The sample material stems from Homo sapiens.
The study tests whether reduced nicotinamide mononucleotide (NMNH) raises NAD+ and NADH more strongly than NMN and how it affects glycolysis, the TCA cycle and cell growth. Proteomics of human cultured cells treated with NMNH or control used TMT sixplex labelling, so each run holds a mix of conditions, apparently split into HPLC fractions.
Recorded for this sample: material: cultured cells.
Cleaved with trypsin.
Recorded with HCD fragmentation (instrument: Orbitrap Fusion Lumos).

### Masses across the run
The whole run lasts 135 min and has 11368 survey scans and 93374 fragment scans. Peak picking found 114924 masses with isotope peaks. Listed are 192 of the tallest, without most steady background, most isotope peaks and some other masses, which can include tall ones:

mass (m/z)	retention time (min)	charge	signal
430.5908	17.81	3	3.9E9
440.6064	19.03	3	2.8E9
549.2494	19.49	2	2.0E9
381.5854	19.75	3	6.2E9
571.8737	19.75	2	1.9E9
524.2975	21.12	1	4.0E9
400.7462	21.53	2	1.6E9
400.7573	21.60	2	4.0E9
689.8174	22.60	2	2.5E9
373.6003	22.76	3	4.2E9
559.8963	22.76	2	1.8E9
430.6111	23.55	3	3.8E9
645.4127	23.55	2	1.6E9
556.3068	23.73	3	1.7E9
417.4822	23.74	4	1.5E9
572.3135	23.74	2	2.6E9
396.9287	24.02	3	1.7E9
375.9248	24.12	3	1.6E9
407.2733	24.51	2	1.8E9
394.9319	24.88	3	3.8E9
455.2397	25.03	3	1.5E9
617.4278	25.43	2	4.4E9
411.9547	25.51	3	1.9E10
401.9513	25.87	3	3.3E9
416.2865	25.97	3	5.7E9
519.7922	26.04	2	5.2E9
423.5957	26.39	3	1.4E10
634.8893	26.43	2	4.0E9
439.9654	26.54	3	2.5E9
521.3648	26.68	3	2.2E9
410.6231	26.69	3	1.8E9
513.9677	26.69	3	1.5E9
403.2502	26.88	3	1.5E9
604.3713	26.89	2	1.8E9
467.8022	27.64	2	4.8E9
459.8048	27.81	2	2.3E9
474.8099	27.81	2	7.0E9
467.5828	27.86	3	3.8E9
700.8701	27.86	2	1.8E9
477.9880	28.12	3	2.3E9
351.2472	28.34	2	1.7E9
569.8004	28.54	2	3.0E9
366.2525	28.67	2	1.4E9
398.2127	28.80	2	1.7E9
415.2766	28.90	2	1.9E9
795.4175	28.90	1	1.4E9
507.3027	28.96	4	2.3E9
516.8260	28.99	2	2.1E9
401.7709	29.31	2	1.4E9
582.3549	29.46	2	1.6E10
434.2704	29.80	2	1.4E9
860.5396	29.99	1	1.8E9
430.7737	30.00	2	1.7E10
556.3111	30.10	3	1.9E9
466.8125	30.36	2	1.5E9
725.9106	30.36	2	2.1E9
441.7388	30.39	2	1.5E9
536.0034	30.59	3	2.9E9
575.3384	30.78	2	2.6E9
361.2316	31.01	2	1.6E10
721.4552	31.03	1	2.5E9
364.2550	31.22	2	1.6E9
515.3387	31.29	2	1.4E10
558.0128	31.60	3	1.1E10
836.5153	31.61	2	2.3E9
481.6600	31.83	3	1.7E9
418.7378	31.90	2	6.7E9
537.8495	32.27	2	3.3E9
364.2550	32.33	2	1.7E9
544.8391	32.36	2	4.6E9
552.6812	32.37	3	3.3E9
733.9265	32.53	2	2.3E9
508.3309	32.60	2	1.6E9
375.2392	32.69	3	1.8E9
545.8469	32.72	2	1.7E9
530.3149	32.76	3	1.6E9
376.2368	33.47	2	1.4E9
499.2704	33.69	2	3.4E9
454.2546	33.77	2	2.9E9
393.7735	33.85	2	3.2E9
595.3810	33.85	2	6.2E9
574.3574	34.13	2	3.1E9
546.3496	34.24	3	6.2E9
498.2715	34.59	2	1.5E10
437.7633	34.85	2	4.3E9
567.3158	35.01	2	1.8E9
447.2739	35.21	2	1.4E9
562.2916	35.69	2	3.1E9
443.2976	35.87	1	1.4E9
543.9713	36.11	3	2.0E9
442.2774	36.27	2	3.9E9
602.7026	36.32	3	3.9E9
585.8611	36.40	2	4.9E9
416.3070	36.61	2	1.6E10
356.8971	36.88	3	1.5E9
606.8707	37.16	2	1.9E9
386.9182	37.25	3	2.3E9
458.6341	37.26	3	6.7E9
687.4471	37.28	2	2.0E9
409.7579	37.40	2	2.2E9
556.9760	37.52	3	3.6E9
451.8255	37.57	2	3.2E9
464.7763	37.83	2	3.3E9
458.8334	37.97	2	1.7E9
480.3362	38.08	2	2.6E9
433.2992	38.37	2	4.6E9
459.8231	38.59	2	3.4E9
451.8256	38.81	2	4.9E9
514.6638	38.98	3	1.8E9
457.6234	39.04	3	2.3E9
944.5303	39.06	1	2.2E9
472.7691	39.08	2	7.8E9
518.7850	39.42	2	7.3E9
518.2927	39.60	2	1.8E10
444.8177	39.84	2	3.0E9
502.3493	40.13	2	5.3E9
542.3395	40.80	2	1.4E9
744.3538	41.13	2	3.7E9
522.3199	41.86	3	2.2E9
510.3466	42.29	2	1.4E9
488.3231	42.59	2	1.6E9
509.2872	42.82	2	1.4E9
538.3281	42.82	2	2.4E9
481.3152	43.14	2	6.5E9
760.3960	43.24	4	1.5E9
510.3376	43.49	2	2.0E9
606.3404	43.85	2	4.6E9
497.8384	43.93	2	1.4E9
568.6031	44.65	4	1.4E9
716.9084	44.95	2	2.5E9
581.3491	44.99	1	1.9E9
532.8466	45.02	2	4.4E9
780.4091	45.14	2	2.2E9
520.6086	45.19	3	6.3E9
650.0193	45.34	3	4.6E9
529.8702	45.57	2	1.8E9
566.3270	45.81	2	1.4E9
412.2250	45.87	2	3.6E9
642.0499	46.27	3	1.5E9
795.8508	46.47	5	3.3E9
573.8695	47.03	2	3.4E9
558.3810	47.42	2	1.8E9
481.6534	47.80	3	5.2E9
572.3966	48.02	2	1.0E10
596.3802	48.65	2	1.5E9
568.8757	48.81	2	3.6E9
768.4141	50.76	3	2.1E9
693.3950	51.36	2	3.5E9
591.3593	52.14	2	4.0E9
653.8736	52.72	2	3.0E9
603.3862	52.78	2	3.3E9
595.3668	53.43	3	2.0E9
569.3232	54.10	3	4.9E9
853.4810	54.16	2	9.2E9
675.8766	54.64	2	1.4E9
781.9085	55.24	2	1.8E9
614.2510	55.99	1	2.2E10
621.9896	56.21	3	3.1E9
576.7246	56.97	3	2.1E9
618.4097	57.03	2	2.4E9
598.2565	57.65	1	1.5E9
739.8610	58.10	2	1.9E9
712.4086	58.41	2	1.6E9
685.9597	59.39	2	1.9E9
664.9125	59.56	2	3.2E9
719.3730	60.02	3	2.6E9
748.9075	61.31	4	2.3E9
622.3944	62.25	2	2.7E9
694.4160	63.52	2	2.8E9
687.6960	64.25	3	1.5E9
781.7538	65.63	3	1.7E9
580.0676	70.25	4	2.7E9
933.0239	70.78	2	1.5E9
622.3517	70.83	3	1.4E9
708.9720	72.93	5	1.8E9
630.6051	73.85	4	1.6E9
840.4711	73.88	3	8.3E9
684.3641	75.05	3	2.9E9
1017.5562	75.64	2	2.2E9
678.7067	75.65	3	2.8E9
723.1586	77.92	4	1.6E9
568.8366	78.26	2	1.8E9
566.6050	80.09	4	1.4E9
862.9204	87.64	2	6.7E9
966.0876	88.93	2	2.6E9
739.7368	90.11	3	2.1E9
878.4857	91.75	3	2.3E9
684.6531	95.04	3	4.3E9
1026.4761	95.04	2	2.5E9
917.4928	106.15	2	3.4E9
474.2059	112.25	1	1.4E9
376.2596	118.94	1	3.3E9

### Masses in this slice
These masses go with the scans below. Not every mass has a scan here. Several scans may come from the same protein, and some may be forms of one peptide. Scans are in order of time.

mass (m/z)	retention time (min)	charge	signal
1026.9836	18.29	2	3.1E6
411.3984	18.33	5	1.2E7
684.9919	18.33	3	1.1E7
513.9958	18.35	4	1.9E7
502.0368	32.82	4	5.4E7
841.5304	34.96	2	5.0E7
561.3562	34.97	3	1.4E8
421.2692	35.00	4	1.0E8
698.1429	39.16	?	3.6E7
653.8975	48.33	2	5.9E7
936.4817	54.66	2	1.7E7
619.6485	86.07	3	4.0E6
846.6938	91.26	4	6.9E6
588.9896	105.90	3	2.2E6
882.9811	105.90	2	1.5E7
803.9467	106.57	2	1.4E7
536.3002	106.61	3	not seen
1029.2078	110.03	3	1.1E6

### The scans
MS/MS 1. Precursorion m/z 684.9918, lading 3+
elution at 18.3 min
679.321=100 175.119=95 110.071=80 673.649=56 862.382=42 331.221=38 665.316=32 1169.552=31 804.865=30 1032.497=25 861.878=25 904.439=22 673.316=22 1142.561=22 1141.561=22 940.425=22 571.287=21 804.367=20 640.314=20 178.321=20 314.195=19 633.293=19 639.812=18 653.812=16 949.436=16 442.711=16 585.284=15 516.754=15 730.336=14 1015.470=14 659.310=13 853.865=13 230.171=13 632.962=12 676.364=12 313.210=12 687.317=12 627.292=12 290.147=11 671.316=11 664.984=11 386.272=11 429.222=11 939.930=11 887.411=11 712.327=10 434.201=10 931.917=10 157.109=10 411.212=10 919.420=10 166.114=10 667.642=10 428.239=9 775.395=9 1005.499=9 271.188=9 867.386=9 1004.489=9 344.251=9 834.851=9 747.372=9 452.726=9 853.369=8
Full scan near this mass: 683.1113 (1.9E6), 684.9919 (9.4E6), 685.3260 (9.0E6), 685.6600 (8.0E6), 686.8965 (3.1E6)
Peak labels: 110.07 [imm(H)], 157.11 [y1-H2O], 166.11 [y2²⁺], 175.12 [y1], 230.17 [whole tag], 313.21 [y2-H2O], 314.20 [y2-NH3], 331.22 [y2], 386.27 [b1], 428.24 [y3-H2O], 429.22 [y3-NH3], 434.20 [y6-NH3²⁺], 442.71 [y6²⁺], 452.73 [b5²⁺], 516.75 [b6²⁺], 585.28 [b7²⁺], 653.81 [b8²⁺], 679.32 [p-NH3³⁺], 775.40 [b4], 804.37 [b10²⁺], 804.87 [b10²⁺ 13C], 853.37 [b11-NH3²⁺], 853.87 [b11-NH3²⁺ 13C], 861.88 [b11²⁺], 862.38 [b11²⁺ 13C], 867.39 [y6-NH3], 887.41 [b5-NH3], 904.44 [b5], 939.93 [b12²⁺], 940.43 [b12²⁺ 13C], 1015.47 [b6-NH3], 1032.50 [b6], 1141.56 [a7], 1142.56 [a7 13C], 1169.55 [b7]
Potential peptides: {"[TMT6plex]-RMEEEQHHWDDRR": "99%"}
Source protein: Zinc finger RNA-binding protein (ZFR, Q96KR1)

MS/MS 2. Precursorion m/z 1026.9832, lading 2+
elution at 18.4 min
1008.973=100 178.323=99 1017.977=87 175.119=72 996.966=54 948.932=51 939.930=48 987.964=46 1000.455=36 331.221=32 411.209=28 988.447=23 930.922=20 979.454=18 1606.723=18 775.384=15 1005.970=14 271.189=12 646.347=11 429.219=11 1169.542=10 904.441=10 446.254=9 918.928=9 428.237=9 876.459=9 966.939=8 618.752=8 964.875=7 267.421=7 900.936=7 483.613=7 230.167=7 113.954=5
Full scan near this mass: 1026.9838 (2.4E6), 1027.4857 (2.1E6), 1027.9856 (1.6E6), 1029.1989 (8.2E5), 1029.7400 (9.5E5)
Same neutral mass as scan 1, at another charge and at about the same time. The peaks in common include scan 1's b4, b5, b7, b12²⁺, y1 and y2.
Peak labels: 175.12 [y1], 331.22 [y2], 428.24 [y3-H2O], 429.22 [y3-NH3], 446.25 [y3], 646.35 [b3], 775.38 [b4], 904.44 [b5], 930.92 [b12-H2O²⁺], 939.93 [b12²⁺], 1017.98 [p-H2O²⁺], 1169.54 [b7]
Potential peptides: {"[TMT6plex]-RMEEEQHHWDDRR": "99%"}
Source protein: Zinc finger RNA-binding protein (ZFR, Q96KR1)

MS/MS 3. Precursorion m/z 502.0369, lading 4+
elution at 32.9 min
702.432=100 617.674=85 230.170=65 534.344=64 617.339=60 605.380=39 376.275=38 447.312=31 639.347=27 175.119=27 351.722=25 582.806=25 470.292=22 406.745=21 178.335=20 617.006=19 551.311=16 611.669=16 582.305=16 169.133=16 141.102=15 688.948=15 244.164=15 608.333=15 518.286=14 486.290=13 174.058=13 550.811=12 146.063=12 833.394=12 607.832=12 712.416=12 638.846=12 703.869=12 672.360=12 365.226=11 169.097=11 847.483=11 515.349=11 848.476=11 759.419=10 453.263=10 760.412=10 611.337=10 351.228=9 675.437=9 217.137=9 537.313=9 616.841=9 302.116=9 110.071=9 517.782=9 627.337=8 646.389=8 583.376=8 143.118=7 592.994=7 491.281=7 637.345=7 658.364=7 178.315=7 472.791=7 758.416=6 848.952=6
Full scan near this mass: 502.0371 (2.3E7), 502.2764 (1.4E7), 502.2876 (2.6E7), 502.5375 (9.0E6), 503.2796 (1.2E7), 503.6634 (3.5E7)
Peak labels: 175.12 [y1], 230.17 [whole tag], 244.16 [b2²⁺], 365.23 [b4²⁺], 453.26 [y5²⁺], 470.29 [b2-NH3], 486.29 [b6²⁺], 515.35 [y2-NH3], 517.78 [y6²⁺], 550.81 [b7²⁺], 551.31 [b7²⁺ 13C], 582.31 [y7²⁺], 583.38 [b3-NH3], 607.83 [b8²⁺], 608.33 [b8²⁺ 13C], 638.85 [y8²⁺], 646.39 [y3-NH3], 712.42 [b4-NH3]
Potential peptides: {"[TMT6plex]-TRLELEENQMK[TMT6plex]R": "99%"}
Source protein: ATP-binding cassette sub-family F member 2 (ABCF2, Q9UG63)

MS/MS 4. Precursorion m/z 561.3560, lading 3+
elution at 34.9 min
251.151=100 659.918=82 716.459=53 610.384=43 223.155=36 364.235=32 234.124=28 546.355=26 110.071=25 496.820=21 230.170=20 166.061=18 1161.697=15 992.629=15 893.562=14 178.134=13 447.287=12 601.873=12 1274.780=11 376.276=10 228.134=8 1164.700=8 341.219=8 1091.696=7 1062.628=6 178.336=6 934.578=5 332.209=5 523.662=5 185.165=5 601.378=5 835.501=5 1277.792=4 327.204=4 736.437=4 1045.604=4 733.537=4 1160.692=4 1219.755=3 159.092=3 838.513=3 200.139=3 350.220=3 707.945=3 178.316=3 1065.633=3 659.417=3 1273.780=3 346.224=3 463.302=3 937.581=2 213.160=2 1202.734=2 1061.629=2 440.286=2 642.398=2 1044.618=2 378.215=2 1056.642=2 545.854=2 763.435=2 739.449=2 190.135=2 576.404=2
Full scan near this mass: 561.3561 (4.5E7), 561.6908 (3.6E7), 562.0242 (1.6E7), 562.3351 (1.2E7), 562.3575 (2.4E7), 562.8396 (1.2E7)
Peak labels: 110.07 [imm(H)], 185.17 [internal-IV-CO], 200.14 [internal-VQ-CO], 213.16 [internal-IV], 223.16 [a2], 228.13 [internal-VQ], 230.17 [whole tag], 251.15 [b2], 327.20 [internal-VQV], 341.22 [internal-IVQ], 346.22 [b3-H2O], 350.22 [internal-HIV], 364.24 [b3], 376.28 [y1], 440.29 [internal-IVQV], 447.29 [y3²⁺], 463.30 [b4], 496.82 [y4²⁺], 523.66 [y9³⁺], 546.36 [y5²⁺], 601.87 [y6-NH3²⁺], 610.38 [y6²⁺], 659.92 [y7²⁺], 707.95 [y8-NH3²⁺], 716.46 [y8²⁺], 733.54 [y2], 893.56 [y3], 992.63 [y4], 1091.70 [y5], 1202.73 [y6-NH3], 1219.76 [y6]
Potential peptides: {"LHIVQVVC[Carbamidomethyl]K[TMT6plex]K[TMT6plex]": "99%"}
Source protein: Chloride intracellular channel protein 1 (CLIC1, O00299)

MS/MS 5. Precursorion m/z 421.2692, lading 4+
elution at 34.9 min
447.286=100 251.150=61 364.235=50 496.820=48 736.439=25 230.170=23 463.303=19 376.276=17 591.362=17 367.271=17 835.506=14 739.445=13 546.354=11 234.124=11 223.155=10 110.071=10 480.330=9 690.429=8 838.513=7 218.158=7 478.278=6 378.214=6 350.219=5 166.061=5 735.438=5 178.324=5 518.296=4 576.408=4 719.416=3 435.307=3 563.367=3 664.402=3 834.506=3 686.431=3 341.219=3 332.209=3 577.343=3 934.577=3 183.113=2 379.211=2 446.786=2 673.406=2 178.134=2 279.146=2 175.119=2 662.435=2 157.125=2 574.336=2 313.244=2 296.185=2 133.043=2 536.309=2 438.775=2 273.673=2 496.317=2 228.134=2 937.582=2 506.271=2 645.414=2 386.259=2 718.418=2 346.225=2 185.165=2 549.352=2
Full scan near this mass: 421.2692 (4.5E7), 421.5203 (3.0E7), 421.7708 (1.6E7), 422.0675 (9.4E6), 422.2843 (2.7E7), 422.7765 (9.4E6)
Same neutral mass as scan 4, at another charge and at about the same time. Recurring here: scan 4's b2, b3, b4, y1, y3²⁺, y4²⁺ and y5²⁺.
Peak labels: 110.07 [imm(H)], 133.04 [imm(C(cam))], 223.16 [a2], 228.13 [internal-VQ], 230.17 [whole tag], 251.15 [b2], 296.19 [b5²⁺], 341.22 [internal-IVQ], 346.23 [b3-H2O], 350.22 [internal-HIV], 364.24 [b3], 367.27 [y2²⁺], 376.28 [y1], 435.31 [a4], 438.78 [y3-NH3²⁺], 447.29 [y3²⁺], 463.30 [b4], 478.28 [internal-HIVQ], 496.82 [y4²⁺], 518.30 [internal-C[Carbamidomethyl]K[TMT6plex]], 546.35 [y5²⁺], 563.37 [a5], 574.34 [b5-NH3], 591.36 [b5], 662.44 [a6], 673.41 [b6-NH3], 690.43 [b6]
Potential peptides: {"LHIVQVVC[Carbamidomethyl]K[TMT6plex]K[TMT6plex]": "99%"}
Source protein: Chloride intracellular channel protein 1 (CLIC1, O00299)

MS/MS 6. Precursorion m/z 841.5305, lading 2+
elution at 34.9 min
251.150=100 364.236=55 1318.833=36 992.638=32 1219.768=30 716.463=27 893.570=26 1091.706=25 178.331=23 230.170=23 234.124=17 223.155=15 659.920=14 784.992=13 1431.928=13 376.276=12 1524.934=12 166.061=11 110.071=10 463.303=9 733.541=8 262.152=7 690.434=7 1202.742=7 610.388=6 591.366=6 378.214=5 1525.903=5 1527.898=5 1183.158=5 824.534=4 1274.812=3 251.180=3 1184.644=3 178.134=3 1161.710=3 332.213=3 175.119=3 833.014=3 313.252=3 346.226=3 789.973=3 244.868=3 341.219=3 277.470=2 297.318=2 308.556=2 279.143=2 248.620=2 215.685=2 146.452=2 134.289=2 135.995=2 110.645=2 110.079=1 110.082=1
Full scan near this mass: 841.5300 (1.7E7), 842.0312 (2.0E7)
The same neutral mass as scan 4, in a different charge state and at about the same time. Recurring here: scan 4's y2, y3, y4, y5, y6, y6²⁺, y7²⁺ and y8²⁺.
Peak labels: 110.07 [imm(H)], 223.16 [a2], 230.17 [whole tag], 251.15 [b2], 341.22 [internal-IVQ], 346.23 [b3-H2O], 364.24 [b3], 376.28 [y1], 463.30 [b4], 591.37 [b5], 610.39 [y6²⁺], 659.92 [y7²⁺], 690.43 [b6], 716.46 [y8²⁺], 733.54 [y2], 784.99 [y9²⁺], 833.01 [p-NH3²⁺], 893.57 [y3], 992.64 [y4], 1091.71 [y5], 1202.74 [y6-NH3], 1219.77 [y6], 1318.83 [y7], 1431.93 [y8]
Potential peptides: {"LHIVQVVC[Carbamidomethyl]K[TMT6plex]K[TMT6plex]": "99%"}
Source protein: Chloride intracellular channel protein 1 (CLIC1, O00299)

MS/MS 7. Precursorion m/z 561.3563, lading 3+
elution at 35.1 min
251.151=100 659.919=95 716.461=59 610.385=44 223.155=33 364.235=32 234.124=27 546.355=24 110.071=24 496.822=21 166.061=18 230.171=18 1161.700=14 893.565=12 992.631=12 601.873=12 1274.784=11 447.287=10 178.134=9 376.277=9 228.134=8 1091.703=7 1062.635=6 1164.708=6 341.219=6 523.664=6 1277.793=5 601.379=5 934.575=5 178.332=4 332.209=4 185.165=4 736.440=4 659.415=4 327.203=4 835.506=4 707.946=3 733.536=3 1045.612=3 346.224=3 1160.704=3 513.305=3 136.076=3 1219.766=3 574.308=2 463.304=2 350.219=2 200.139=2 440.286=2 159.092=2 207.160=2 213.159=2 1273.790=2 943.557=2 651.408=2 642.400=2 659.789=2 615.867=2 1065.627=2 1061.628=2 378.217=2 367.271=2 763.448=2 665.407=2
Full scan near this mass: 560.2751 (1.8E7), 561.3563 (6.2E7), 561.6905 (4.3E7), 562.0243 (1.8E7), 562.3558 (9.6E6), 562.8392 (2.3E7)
Same neutral mass as scan 5, at another charge and at about the same time. Recurring here: scan 5's b2, b3, b4, y1, y2²⁺, y3²⁺, y4²⁺ and y5²⁺.
Peak labels: 110.07 [imm(H)], 185.17 [internal-IV-CO], 200.14 [internal-VQ-CO], 213.16 [internal-IV], 223.16 [a2], 228.13 [internal-VQ], 230.17 [whole tag], 251.15 [b2], 327.20 [internal-VQV], 341.22 [internal-IVQ], 346.22 [b3-H2O], 350.22 [internal-HIV], 364.24 [b3], 367.27 [y2²⁺], 376.28 [y1], 440.29 [internal-IVQV], 447.29 [y3²⁺], 463.30 [b4], 496.82 [y4²⁺], 523.66 [y9³⁺], 546.36 [y5²⁺], 601.87 [y6-NH3²⁺], 610.39 [y6²⁺], 651.41 [y7-NH3²⁺], 659.92 [y7²⁺], 707.95 [y8-NH3²⁺], 716.46 [y8²⁺], 733.54 [y2], 893.57 [y3], 992.63 [y4], 1091.70 [y5], 1219.77 [y6]
Potential peptides: {"LHIVQVVC[Carbamidomethyl]K[TMT6plex]K[TMT6plex]": "99%"}
Source protein: Chloride intracellular channel protein 1 (CLIC1, O00299)

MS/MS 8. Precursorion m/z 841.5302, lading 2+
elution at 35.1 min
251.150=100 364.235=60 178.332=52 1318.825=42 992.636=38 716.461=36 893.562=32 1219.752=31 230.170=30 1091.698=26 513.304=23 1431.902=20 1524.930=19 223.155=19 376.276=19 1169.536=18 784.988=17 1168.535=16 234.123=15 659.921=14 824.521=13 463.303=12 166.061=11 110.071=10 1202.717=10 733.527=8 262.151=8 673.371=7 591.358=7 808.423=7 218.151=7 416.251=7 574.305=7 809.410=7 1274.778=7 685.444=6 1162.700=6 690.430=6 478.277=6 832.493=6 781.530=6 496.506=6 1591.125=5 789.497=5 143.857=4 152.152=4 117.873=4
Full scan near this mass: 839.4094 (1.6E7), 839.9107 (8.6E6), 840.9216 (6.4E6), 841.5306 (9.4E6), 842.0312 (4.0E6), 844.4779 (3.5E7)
Same neutral mass as scan 4, in a different charge state and at about the same time. The peaks in common include that scan's y1, y2, y3, y4, y5, y6, y7²⁺ and y8²⁺.
Peak labels: 110.07 [imm(H)], 223.16 [a2], 230.17 [whole tag], 251.15 [b2], 364.24 [b3], 376.28 [y1], 463.30 [b4], 478.28 [internal-HIVQ], 591.36 [b5], 659.92 [y7²⁺], 690.43 [b6], 716.46 [y8²⁺], 733.53 [y2], 784.99 [y9²⁺], 789.50 [b7], 893.56 [y3], 992.64 [y4], 1091.70 [y5], 1202.72 [y6-NH3], 1219.75 [y6], 1318.83 [y7], 1431.90 [y8]
Potential peptides: {"LHIVQVVC[Carbamidomethyl]K[TMT6plex]K[TMT6plex]": "99%"}
Source protein: Chloride intracellular channel protein 1 (CLIC1, O00299)

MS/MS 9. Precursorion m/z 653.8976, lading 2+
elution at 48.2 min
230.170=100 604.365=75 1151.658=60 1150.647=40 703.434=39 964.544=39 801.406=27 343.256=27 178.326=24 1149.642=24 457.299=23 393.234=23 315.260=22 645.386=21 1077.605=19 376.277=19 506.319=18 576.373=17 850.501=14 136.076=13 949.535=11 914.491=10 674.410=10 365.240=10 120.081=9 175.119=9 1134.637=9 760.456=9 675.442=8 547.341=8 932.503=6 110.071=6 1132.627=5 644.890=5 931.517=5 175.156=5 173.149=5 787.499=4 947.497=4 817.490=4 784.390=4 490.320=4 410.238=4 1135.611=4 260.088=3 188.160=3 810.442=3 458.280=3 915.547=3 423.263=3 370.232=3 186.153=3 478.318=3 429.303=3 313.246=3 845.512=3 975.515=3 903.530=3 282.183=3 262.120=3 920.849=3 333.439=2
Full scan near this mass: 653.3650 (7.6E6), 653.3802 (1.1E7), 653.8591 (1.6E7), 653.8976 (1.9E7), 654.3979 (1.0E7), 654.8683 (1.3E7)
Peak labels: 120.08 [imm(F)], 230.17 [whole tag], 262.12 [internal-NF], 315.26 [a1], 343.26 [b1], 376.28 [y1], 429.30 [a2], 457.30 [b2], 490.32 [y2], 547.34 [y3], 576.37 [a3], 604.37 [b3], 644.89 [p-H2O²⁺], 645.39 [p-NH3²⁺], 675.44 [a4], 703.43 [b4], 760.46 [b5], 850.50 [y6], 903.53 [a7], 914.49 [b7-NH3], 931.52 [b7], 964.54 [y7]
Potential peptides: {"[TMT6plex]-INFVGGNK[TMT6plex]": "99%"}
Source protein: Zinc finger RNA-binding protein (ZFR, Q96KR1)
Probable co-eluting peptide: [TMT6plex]-YLPALQGC[Carbamidomethyl]R/2 at m/z 653.86, with 175.12 [y1], 506.32 [b2], 674.41 [b4], 787.50 [b5], 801.41 [y7], 915.55 [b6]

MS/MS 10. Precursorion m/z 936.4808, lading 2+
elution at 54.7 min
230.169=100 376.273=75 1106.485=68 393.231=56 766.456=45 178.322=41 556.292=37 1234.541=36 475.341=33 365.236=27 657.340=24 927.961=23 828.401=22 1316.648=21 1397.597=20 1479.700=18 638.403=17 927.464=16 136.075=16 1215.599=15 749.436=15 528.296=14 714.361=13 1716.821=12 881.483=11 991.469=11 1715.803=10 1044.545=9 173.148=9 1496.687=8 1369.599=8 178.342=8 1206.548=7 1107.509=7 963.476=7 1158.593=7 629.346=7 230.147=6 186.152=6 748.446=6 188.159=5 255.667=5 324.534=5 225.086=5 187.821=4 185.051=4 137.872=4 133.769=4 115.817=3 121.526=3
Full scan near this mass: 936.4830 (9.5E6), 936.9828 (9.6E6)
Peak labels: 136.08 [imm(Y)], 230.17 [whole tag], 365.24 [a1], 376.27 [y1], 393.23 [b1], 475.34 [y2], 528.30 [a2], 556.29 [b2], 629.35 [a3], 638.40 [y3], 657.34 [b3], 714.36 [b4], 748.45 [y4-H2O], 749.44 [y4-NH3], 766.46 [y4], 828.40 [b5], 881.48 [y5], 927.46 [p-H2O²⁺], 927.96 [p-NH3²⁺], 991.47 [b6], 1044.55 [y6], 1106.49 [b7], 1158.59 [y7], 1206.55 [a8], 1215.60 [y8], 1234.54 [b8], 1316.65 [y9], 1397.60 [b9], 1479.70 [y10], 1496.69 [b10]
Potential peptides: {"[TMT6plex]-YYTGNYDQYVK[TMT6plex]": "99%"}
Source protein: ATP-binding cassette sub-family F member 2 (ABCF2, Q9UG63)

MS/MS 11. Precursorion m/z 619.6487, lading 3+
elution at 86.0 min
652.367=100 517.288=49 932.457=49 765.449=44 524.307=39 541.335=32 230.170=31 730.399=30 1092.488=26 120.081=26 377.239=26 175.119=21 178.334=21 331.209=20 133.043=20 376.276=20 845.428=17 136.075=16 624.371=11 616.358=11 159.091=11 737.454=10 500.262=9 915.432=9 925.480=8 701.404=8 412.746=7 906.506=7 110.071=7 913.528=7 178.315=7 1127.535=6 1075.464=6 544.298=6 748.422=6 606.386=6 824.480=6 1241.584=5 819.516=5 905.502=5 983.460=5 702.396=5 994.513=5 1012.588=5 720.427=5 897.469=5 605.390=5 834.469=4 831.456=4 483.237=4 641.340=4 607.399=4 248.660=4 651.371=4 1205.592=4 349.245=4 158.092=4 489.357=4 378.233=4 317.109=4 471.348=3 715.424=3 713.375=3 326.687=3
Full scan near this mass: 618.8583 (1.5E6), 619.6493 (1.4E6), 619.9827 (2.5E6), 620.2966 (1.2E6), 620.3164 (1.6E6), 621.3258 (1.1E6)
Peak labels: 120.08 [imm(F)], 133.04 [imm(C(cam))], 158.09 [y1-NH3], 159.09 [imm(W)], 175.12 [y1], 230.17 [whole tag], 317.11 [internal-SDN], 331.21 [y3], 349.25 [a1], 377.24 [b1], 500.26 [y4-NH3], 517.29 [y4], 524.31 [b2], 616.36 [y5], 624.37 [a3], 652.37 [b3], 713.38 [y6-NH3], 730.40 [y6], 737.45 [a4], 748.42 [b4-NH3], 765.45 [b4], 845.43 [y7], 915.43 [y8-NH3], 925.48 [b5], 932.46 [y8], 1075.46 [y9-NH3], 1092.49 [y9], 1127.54 [b7], 1241.58 [b8]
Potential peptides: {"[TMT6plex]-FFQLC[Carbamidomethyl]SDNVWGVR": "99%"}
Source protein: Serine/threonine-protein phosphatase 4 regulatory subunit 1 (PPP4R1, Q8TF05)

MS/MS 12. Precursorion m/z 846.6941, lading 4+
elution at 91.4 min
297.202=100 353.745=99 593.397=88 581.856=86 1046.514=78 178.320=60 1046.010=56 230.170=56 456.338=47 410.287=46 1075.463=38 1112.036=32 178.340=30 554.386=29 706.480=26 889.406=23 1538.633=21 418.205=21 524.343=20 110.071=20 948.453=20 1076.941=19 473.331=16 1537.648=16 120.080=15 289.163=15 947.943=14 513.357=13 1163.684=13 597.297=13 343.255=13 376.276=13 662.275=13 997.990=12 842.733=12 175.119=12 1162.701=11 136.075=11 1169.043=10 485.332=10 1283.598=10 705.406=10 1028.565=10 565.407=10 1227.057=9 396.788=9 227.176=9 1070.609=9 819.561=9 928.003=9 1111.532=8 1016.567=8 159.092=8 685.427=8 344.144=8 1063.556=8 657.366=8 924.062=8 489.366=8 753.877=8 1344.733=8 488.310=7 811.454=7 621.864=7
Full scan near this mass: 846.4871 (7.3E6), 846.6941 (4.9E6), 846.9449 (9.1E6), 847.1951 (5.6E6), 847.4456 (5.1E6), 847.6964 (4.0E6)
Peak labels: 110.07 [imm(H)], 136.08 [imm(Y)], 175.12 [y1], 227.18 [internal-LL], 230.17 [whole tag], 289.16 [y2], 297.20 [b3²⁺], 343.26 [b1], 344.14 [internal-LDD], 353.75 [b4²⁺], 410.29 [b5²⁺], 418.21 [y3], 456.34 [b2], 524.34 [b7²⁺], 554.39 [internal-PVK[TMT6plex]], 565.41 [a3], 581.86 [b8²⁺], 593.40 [b3], 662.28 [y5], 685.43 [internal-MPVK[TMT6plex]], 706.48 [b4], 819.56 [b5], 889.41 [y8], 924.06 [b12²⁺], 947.94 [y15²⁺], 948.45 [y15²⁺ 13C], 1046.01 [y17²⁺], 1046.51 [y17²⁺ 13C], 1075.46 [y10], 1111.53 [y18²⁺], 1162.70 [b8], 1169.04 [y19²⁺], 1537.65 [y14]
Potential peptides: {"[TMT6plex]-LLHLLLDDMPVK[TMT6plex]PYSDGEGGIEDENR": "99%"}
Source protein: Nuclear pore complex protein Nup205 (NUP205, Q92621)

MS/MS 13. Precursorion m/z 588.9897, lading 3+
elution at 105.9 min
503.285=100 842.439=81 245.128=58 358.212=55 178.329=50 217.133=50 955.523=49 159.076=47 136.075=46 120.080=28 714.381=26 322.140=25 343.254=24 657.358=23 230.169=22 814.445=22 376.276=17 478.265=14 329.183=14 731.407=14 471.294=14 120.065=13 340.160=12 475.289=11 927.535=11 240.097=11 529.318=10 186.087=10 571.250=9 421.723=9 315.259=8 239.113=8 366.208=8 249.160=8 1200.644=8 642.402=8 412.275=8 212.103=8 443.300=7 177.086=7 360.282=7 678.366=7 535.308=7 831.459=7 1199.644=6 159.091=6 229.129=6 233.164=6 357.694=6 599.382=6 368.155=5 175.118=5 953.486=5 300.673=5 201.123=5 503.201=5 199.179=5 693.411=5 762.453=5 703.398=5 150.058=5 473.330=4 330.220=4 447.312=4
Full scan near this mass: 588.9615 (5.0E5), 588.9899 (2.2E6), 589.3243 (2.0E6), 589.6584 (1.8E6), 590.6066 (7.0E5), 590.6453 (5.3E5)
Peak labels: 120.07 [y1], 120.08 [imm(F)], 136.08 [imm(Y)], 159.08 [y2-H2O], 177.09 [y2], 186.09 [internal-GQ], 212.10 [internal-PGG], 217.13 [internal-PF-CO], 230.17 [whole tag], 245.13 [internal-PF], 315.26 [a1], 322.14 [y3-H2O], 340.16 [internal-PGGQ], 343.25 [b1], 358.21 [internal-LPF], 471.29 [internal-LPFL], 475.29 [a2], 503.29 [b2], 657.36 [b4], 714.38 [b5], 814.45 [a6], 842.44 [b6], 955.52 [b7], 1199.64 [b9], 1200.64 [b9 13C]
Potential peptides: {"[TMT6plex]-LC[Carbamidomethyl]PGGQLPFLLYGT": "99%"}
Source protein: Chloride intracellular channel protein 1 (CLIC1, O00299)

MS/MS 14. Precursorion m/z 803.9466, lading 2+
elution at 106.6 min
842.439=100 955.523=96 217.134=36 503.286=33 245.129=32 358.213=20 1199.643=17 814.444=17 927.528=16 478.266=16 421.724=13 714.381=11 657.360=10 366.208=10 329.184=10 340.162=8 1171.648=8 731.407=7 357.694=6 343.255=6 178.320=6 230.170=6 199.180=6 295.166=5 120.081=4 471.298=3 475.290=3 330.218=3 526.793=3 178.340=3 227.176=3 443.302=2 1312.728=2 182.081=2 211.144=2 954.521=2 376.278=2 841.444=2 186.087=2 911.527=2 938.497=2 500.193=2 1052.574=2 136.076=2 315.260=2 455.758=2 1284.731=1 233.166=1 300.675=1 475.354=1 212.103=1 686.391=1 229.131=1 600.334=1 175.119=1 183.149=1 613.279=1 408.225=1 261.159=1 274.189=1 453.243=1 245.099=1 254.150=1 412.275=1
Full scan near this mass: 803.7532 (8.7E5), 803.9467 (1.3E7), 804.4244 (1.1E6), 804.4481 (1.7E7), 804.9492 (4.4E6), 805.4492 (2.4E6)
Against scan 13, the neutral mass is about 158.07 Da lighter. Recurring here: scan 13's b1, b2, b4, b5, b6, b7 and b9.
Peak labels: 120.08 [imm(F)], 136.08 [imm(Y)], 182.08 [y1], 183.15 [internal-LP-CO], 186.09 [internal-GQ], 199.18 [internal-LL-CO], 211.14 [internal-LP], 212.10 [internal-PGG], 217.13 [internal-PF-CO], 227.18 [internal-LL], 230.17 [whole tag], 233.17 [internal-FL-CO], 245.13 [internal-PF], 261.16 [internal-FL], 295.17 [y2], 315.26 [a1], 340.16 [internal-PGGQ], 343.26 [b1], 358.21 [internal-LPF], 453.24 [internal-PGGQL], 471.30 [internal-LPFL], 475.29 [a2], 503.29 [b2], 600.33 [b3], 657.36 [b4], 714.38 [b5], 814.44 [a6], 842.44 [b6], 927.53 [a7], 938.50 [b7-NH3], 955.52 [b7], 1052.57 [b8], 1171.65 [a9], 1199.64 [b9], 1284.73 [a10], 1312.73 [b10]
Potential peptides: {"[TMT6plex]-LC[Carbamidomethyl]PGGQLPFLLY": "99%"}
Source protein: Chloride intracellular channel protein 1 (CLIC1, O00299)

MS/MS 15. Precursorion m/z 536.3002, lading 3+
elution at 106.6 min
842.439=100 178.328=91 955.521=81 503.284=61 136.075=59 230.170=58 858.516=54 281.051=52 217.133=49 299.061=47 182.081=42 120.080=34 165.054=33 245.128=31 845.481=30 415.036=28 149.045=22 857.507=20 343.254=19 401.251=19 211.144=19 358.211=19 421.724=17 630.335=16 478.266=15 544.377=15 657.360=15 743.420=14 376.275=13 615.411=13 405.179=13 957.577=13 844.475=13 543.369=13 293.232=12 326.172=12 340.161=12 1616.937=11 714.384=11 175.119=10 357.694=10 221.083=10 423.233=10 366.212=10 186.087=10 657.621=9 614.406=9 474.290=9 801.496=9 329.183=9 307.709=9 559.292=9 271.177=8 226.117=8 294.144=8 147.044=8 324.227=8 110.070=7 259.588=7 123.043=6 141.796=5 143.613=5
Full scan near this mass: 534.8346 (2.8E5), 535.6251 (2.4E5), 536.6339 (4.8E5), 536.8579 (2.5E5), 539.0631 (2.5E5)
Same neutral mass as scan 14, in a different charge state and at about the same time. The peaks in common include that scan's b1, b2, b4, b5, b6, b7 and y1.
Peak labels: 120.08 [imm(F)], 136.08 [imm(Y)], 182.08 [y1], 230.17 [whole tag], 340.16 [internal-PGGQ], 343.25 [b1], 358.21 [internal-LPF], 503.28 [b2], 657.36 [b4], 714.38 [b5], 842.44 [b6], 955.52 [b7]
Potential peptides: {"[TMT6plex]-LC[Carbamidomethyl]PGGQLPFLLY": "99%"}
Source protein: Chloride intracellular channel protein 1 (CLIC1, O00299)

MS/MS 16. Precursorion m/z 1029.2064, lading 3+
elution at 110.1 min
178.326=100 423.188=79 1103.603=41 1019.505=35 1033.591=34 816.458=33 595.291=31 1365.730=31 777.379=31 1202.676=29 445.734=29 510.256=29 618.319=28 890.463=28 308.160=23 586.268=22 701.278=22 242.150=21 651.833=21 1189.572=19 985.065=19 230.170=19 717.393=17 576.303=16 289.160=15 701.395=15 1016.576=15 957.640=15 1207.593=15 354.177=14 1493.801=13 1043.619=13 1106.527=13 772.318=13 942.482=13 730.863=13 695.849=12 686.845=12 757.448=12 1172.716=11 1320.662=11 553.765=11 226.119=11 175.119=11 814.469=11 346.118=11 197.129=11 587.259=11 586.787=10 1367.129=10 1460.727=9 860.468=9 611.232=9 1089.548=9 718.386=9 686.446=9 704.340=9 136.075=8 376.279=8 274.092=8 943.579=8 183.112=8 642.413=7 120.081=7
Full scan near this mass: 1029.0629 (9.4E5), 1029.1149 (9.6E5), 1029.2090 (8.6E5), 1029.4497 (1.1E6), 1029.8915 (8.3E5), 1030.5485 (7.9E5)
Peak labels: 136.08 [imm(Y)], 175.12 [y1], 230.17 [whole tag], 289.16 [y2], 576.30 [b3], 618.32 [y5], 717.39 [y6], 777.38 [b5], 816.46 [y7], 890.46 [b6], 1016.58 [y9], 1019.51 [b7], 1089.55 [y20-NH3²⁺], 1103.60 [y10], 1106.53 [b8], 1189.57 [b9-H2O], 1202.68 [y11], 1207.59 [b9], 1320.66 [b10], 1365.73 [y12], 1460.73 [b12-H2O], 1493.80 [y13]
Potential peptides: {"[TMT6plex]-SC[Carbamidomethyl]VSNIESTLSALQYVSSIVVSLENR selected as M+1": "99%"}
Source protein: Copper-transporting ATPase 1 (ATP7A, Q04656)

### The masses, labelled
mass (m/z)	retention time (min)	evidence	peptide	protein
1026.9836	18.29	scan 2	[TMT6plex]-RMEEEQHHWDDRR	ZFR
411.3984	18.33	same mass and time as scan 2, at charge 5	[TMT6plex]-RMEEEQHHWDDRR	ZFR
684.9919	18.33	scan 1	[TMT6plex]-RMEEEQHHWDDRR	ZFR
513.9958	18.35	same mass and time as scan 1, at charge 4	[TMT6plex]-RMEEEQHHWDDRR	ZFR
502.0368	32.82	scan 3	[TMT6plex]-TRLELEENQMK[TMT6plex]R	ABCF2
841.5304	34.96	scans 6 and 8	LHIVQVVC[Carbamidomethyl]K[TMT6plex]K[TMT6plex]	CLIC1
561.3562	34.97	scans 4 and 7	LHIVQVVC[Carbamidomethyl]K[TMT6plex]K[TMT6plex]	CLIC1
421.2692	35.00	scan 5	LHIVQVVC[Carbamidomethyl]K[TMT6plex]K[TMT6plex]	CLIC1
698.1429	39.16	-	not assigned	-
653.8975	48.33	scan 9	[TMT6plex]-INFVGGNK[TMT6plex]	ZFR
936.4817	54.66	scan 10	[TMT6plex]-YYTGNYDQYVK[TMT6plex]	ABCF2
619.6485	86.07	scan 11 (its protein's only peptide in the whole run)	[TMT6plex]-FFQLC[Carbamidomethyl]SDNVWGVR	PPP4R1 (rests on one peptide)
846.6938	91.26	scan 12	[TMT6plex]-LLHLLLDDMPVK[TMT6plex]PYSDGEGGIEDENR	NUP205
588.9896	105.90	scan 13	[TMT6plex]-LC[Carbamidomethyl]PGGQLPFLLYGT	CLIC1
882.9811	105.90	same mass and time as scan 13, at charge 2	[TMT6plex]-LC[Carbamidomethyl]PGGQLPFLLYGT	CLIC1
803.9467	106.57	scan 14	[TMT6plex]-LC[Carbamidomethyl]PGGQLPFLLY	CLIC1
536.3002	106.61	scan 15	[TMT6plex]-LC[Carbamidomethyl]PGGQLPFLLY	CLIC1
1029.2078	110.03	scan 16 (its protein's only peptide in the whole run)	[TMT6plex]-SC[Carbamidomethyl]VSNIESTLSALQYVSSIVVSLENR selected as M+1	ATP7A (rests on one peptide)

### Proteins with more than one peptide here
- Scans 1, 2 and 9: 2 peptides of Zinc finger RNA-binding protein (ZFR, Q96KR1). These scans cover residues 502-509 and 670-682 of its 1074 residues.
- Scans 3 and 10: 2 peptides of ATP-binding cassette sub-family F member 2 (ABCF2, Q9UG63). These scans cover residues 305-327 of its 623 residues.
- Scans 4, 5, 6, 7, 8, 13, 14 and 15: 3 peptides of Chloride intracellular channel protein 1 (CLIC1, O00299). These scans cover residues 58-71 and 184-193 of its 241 residues.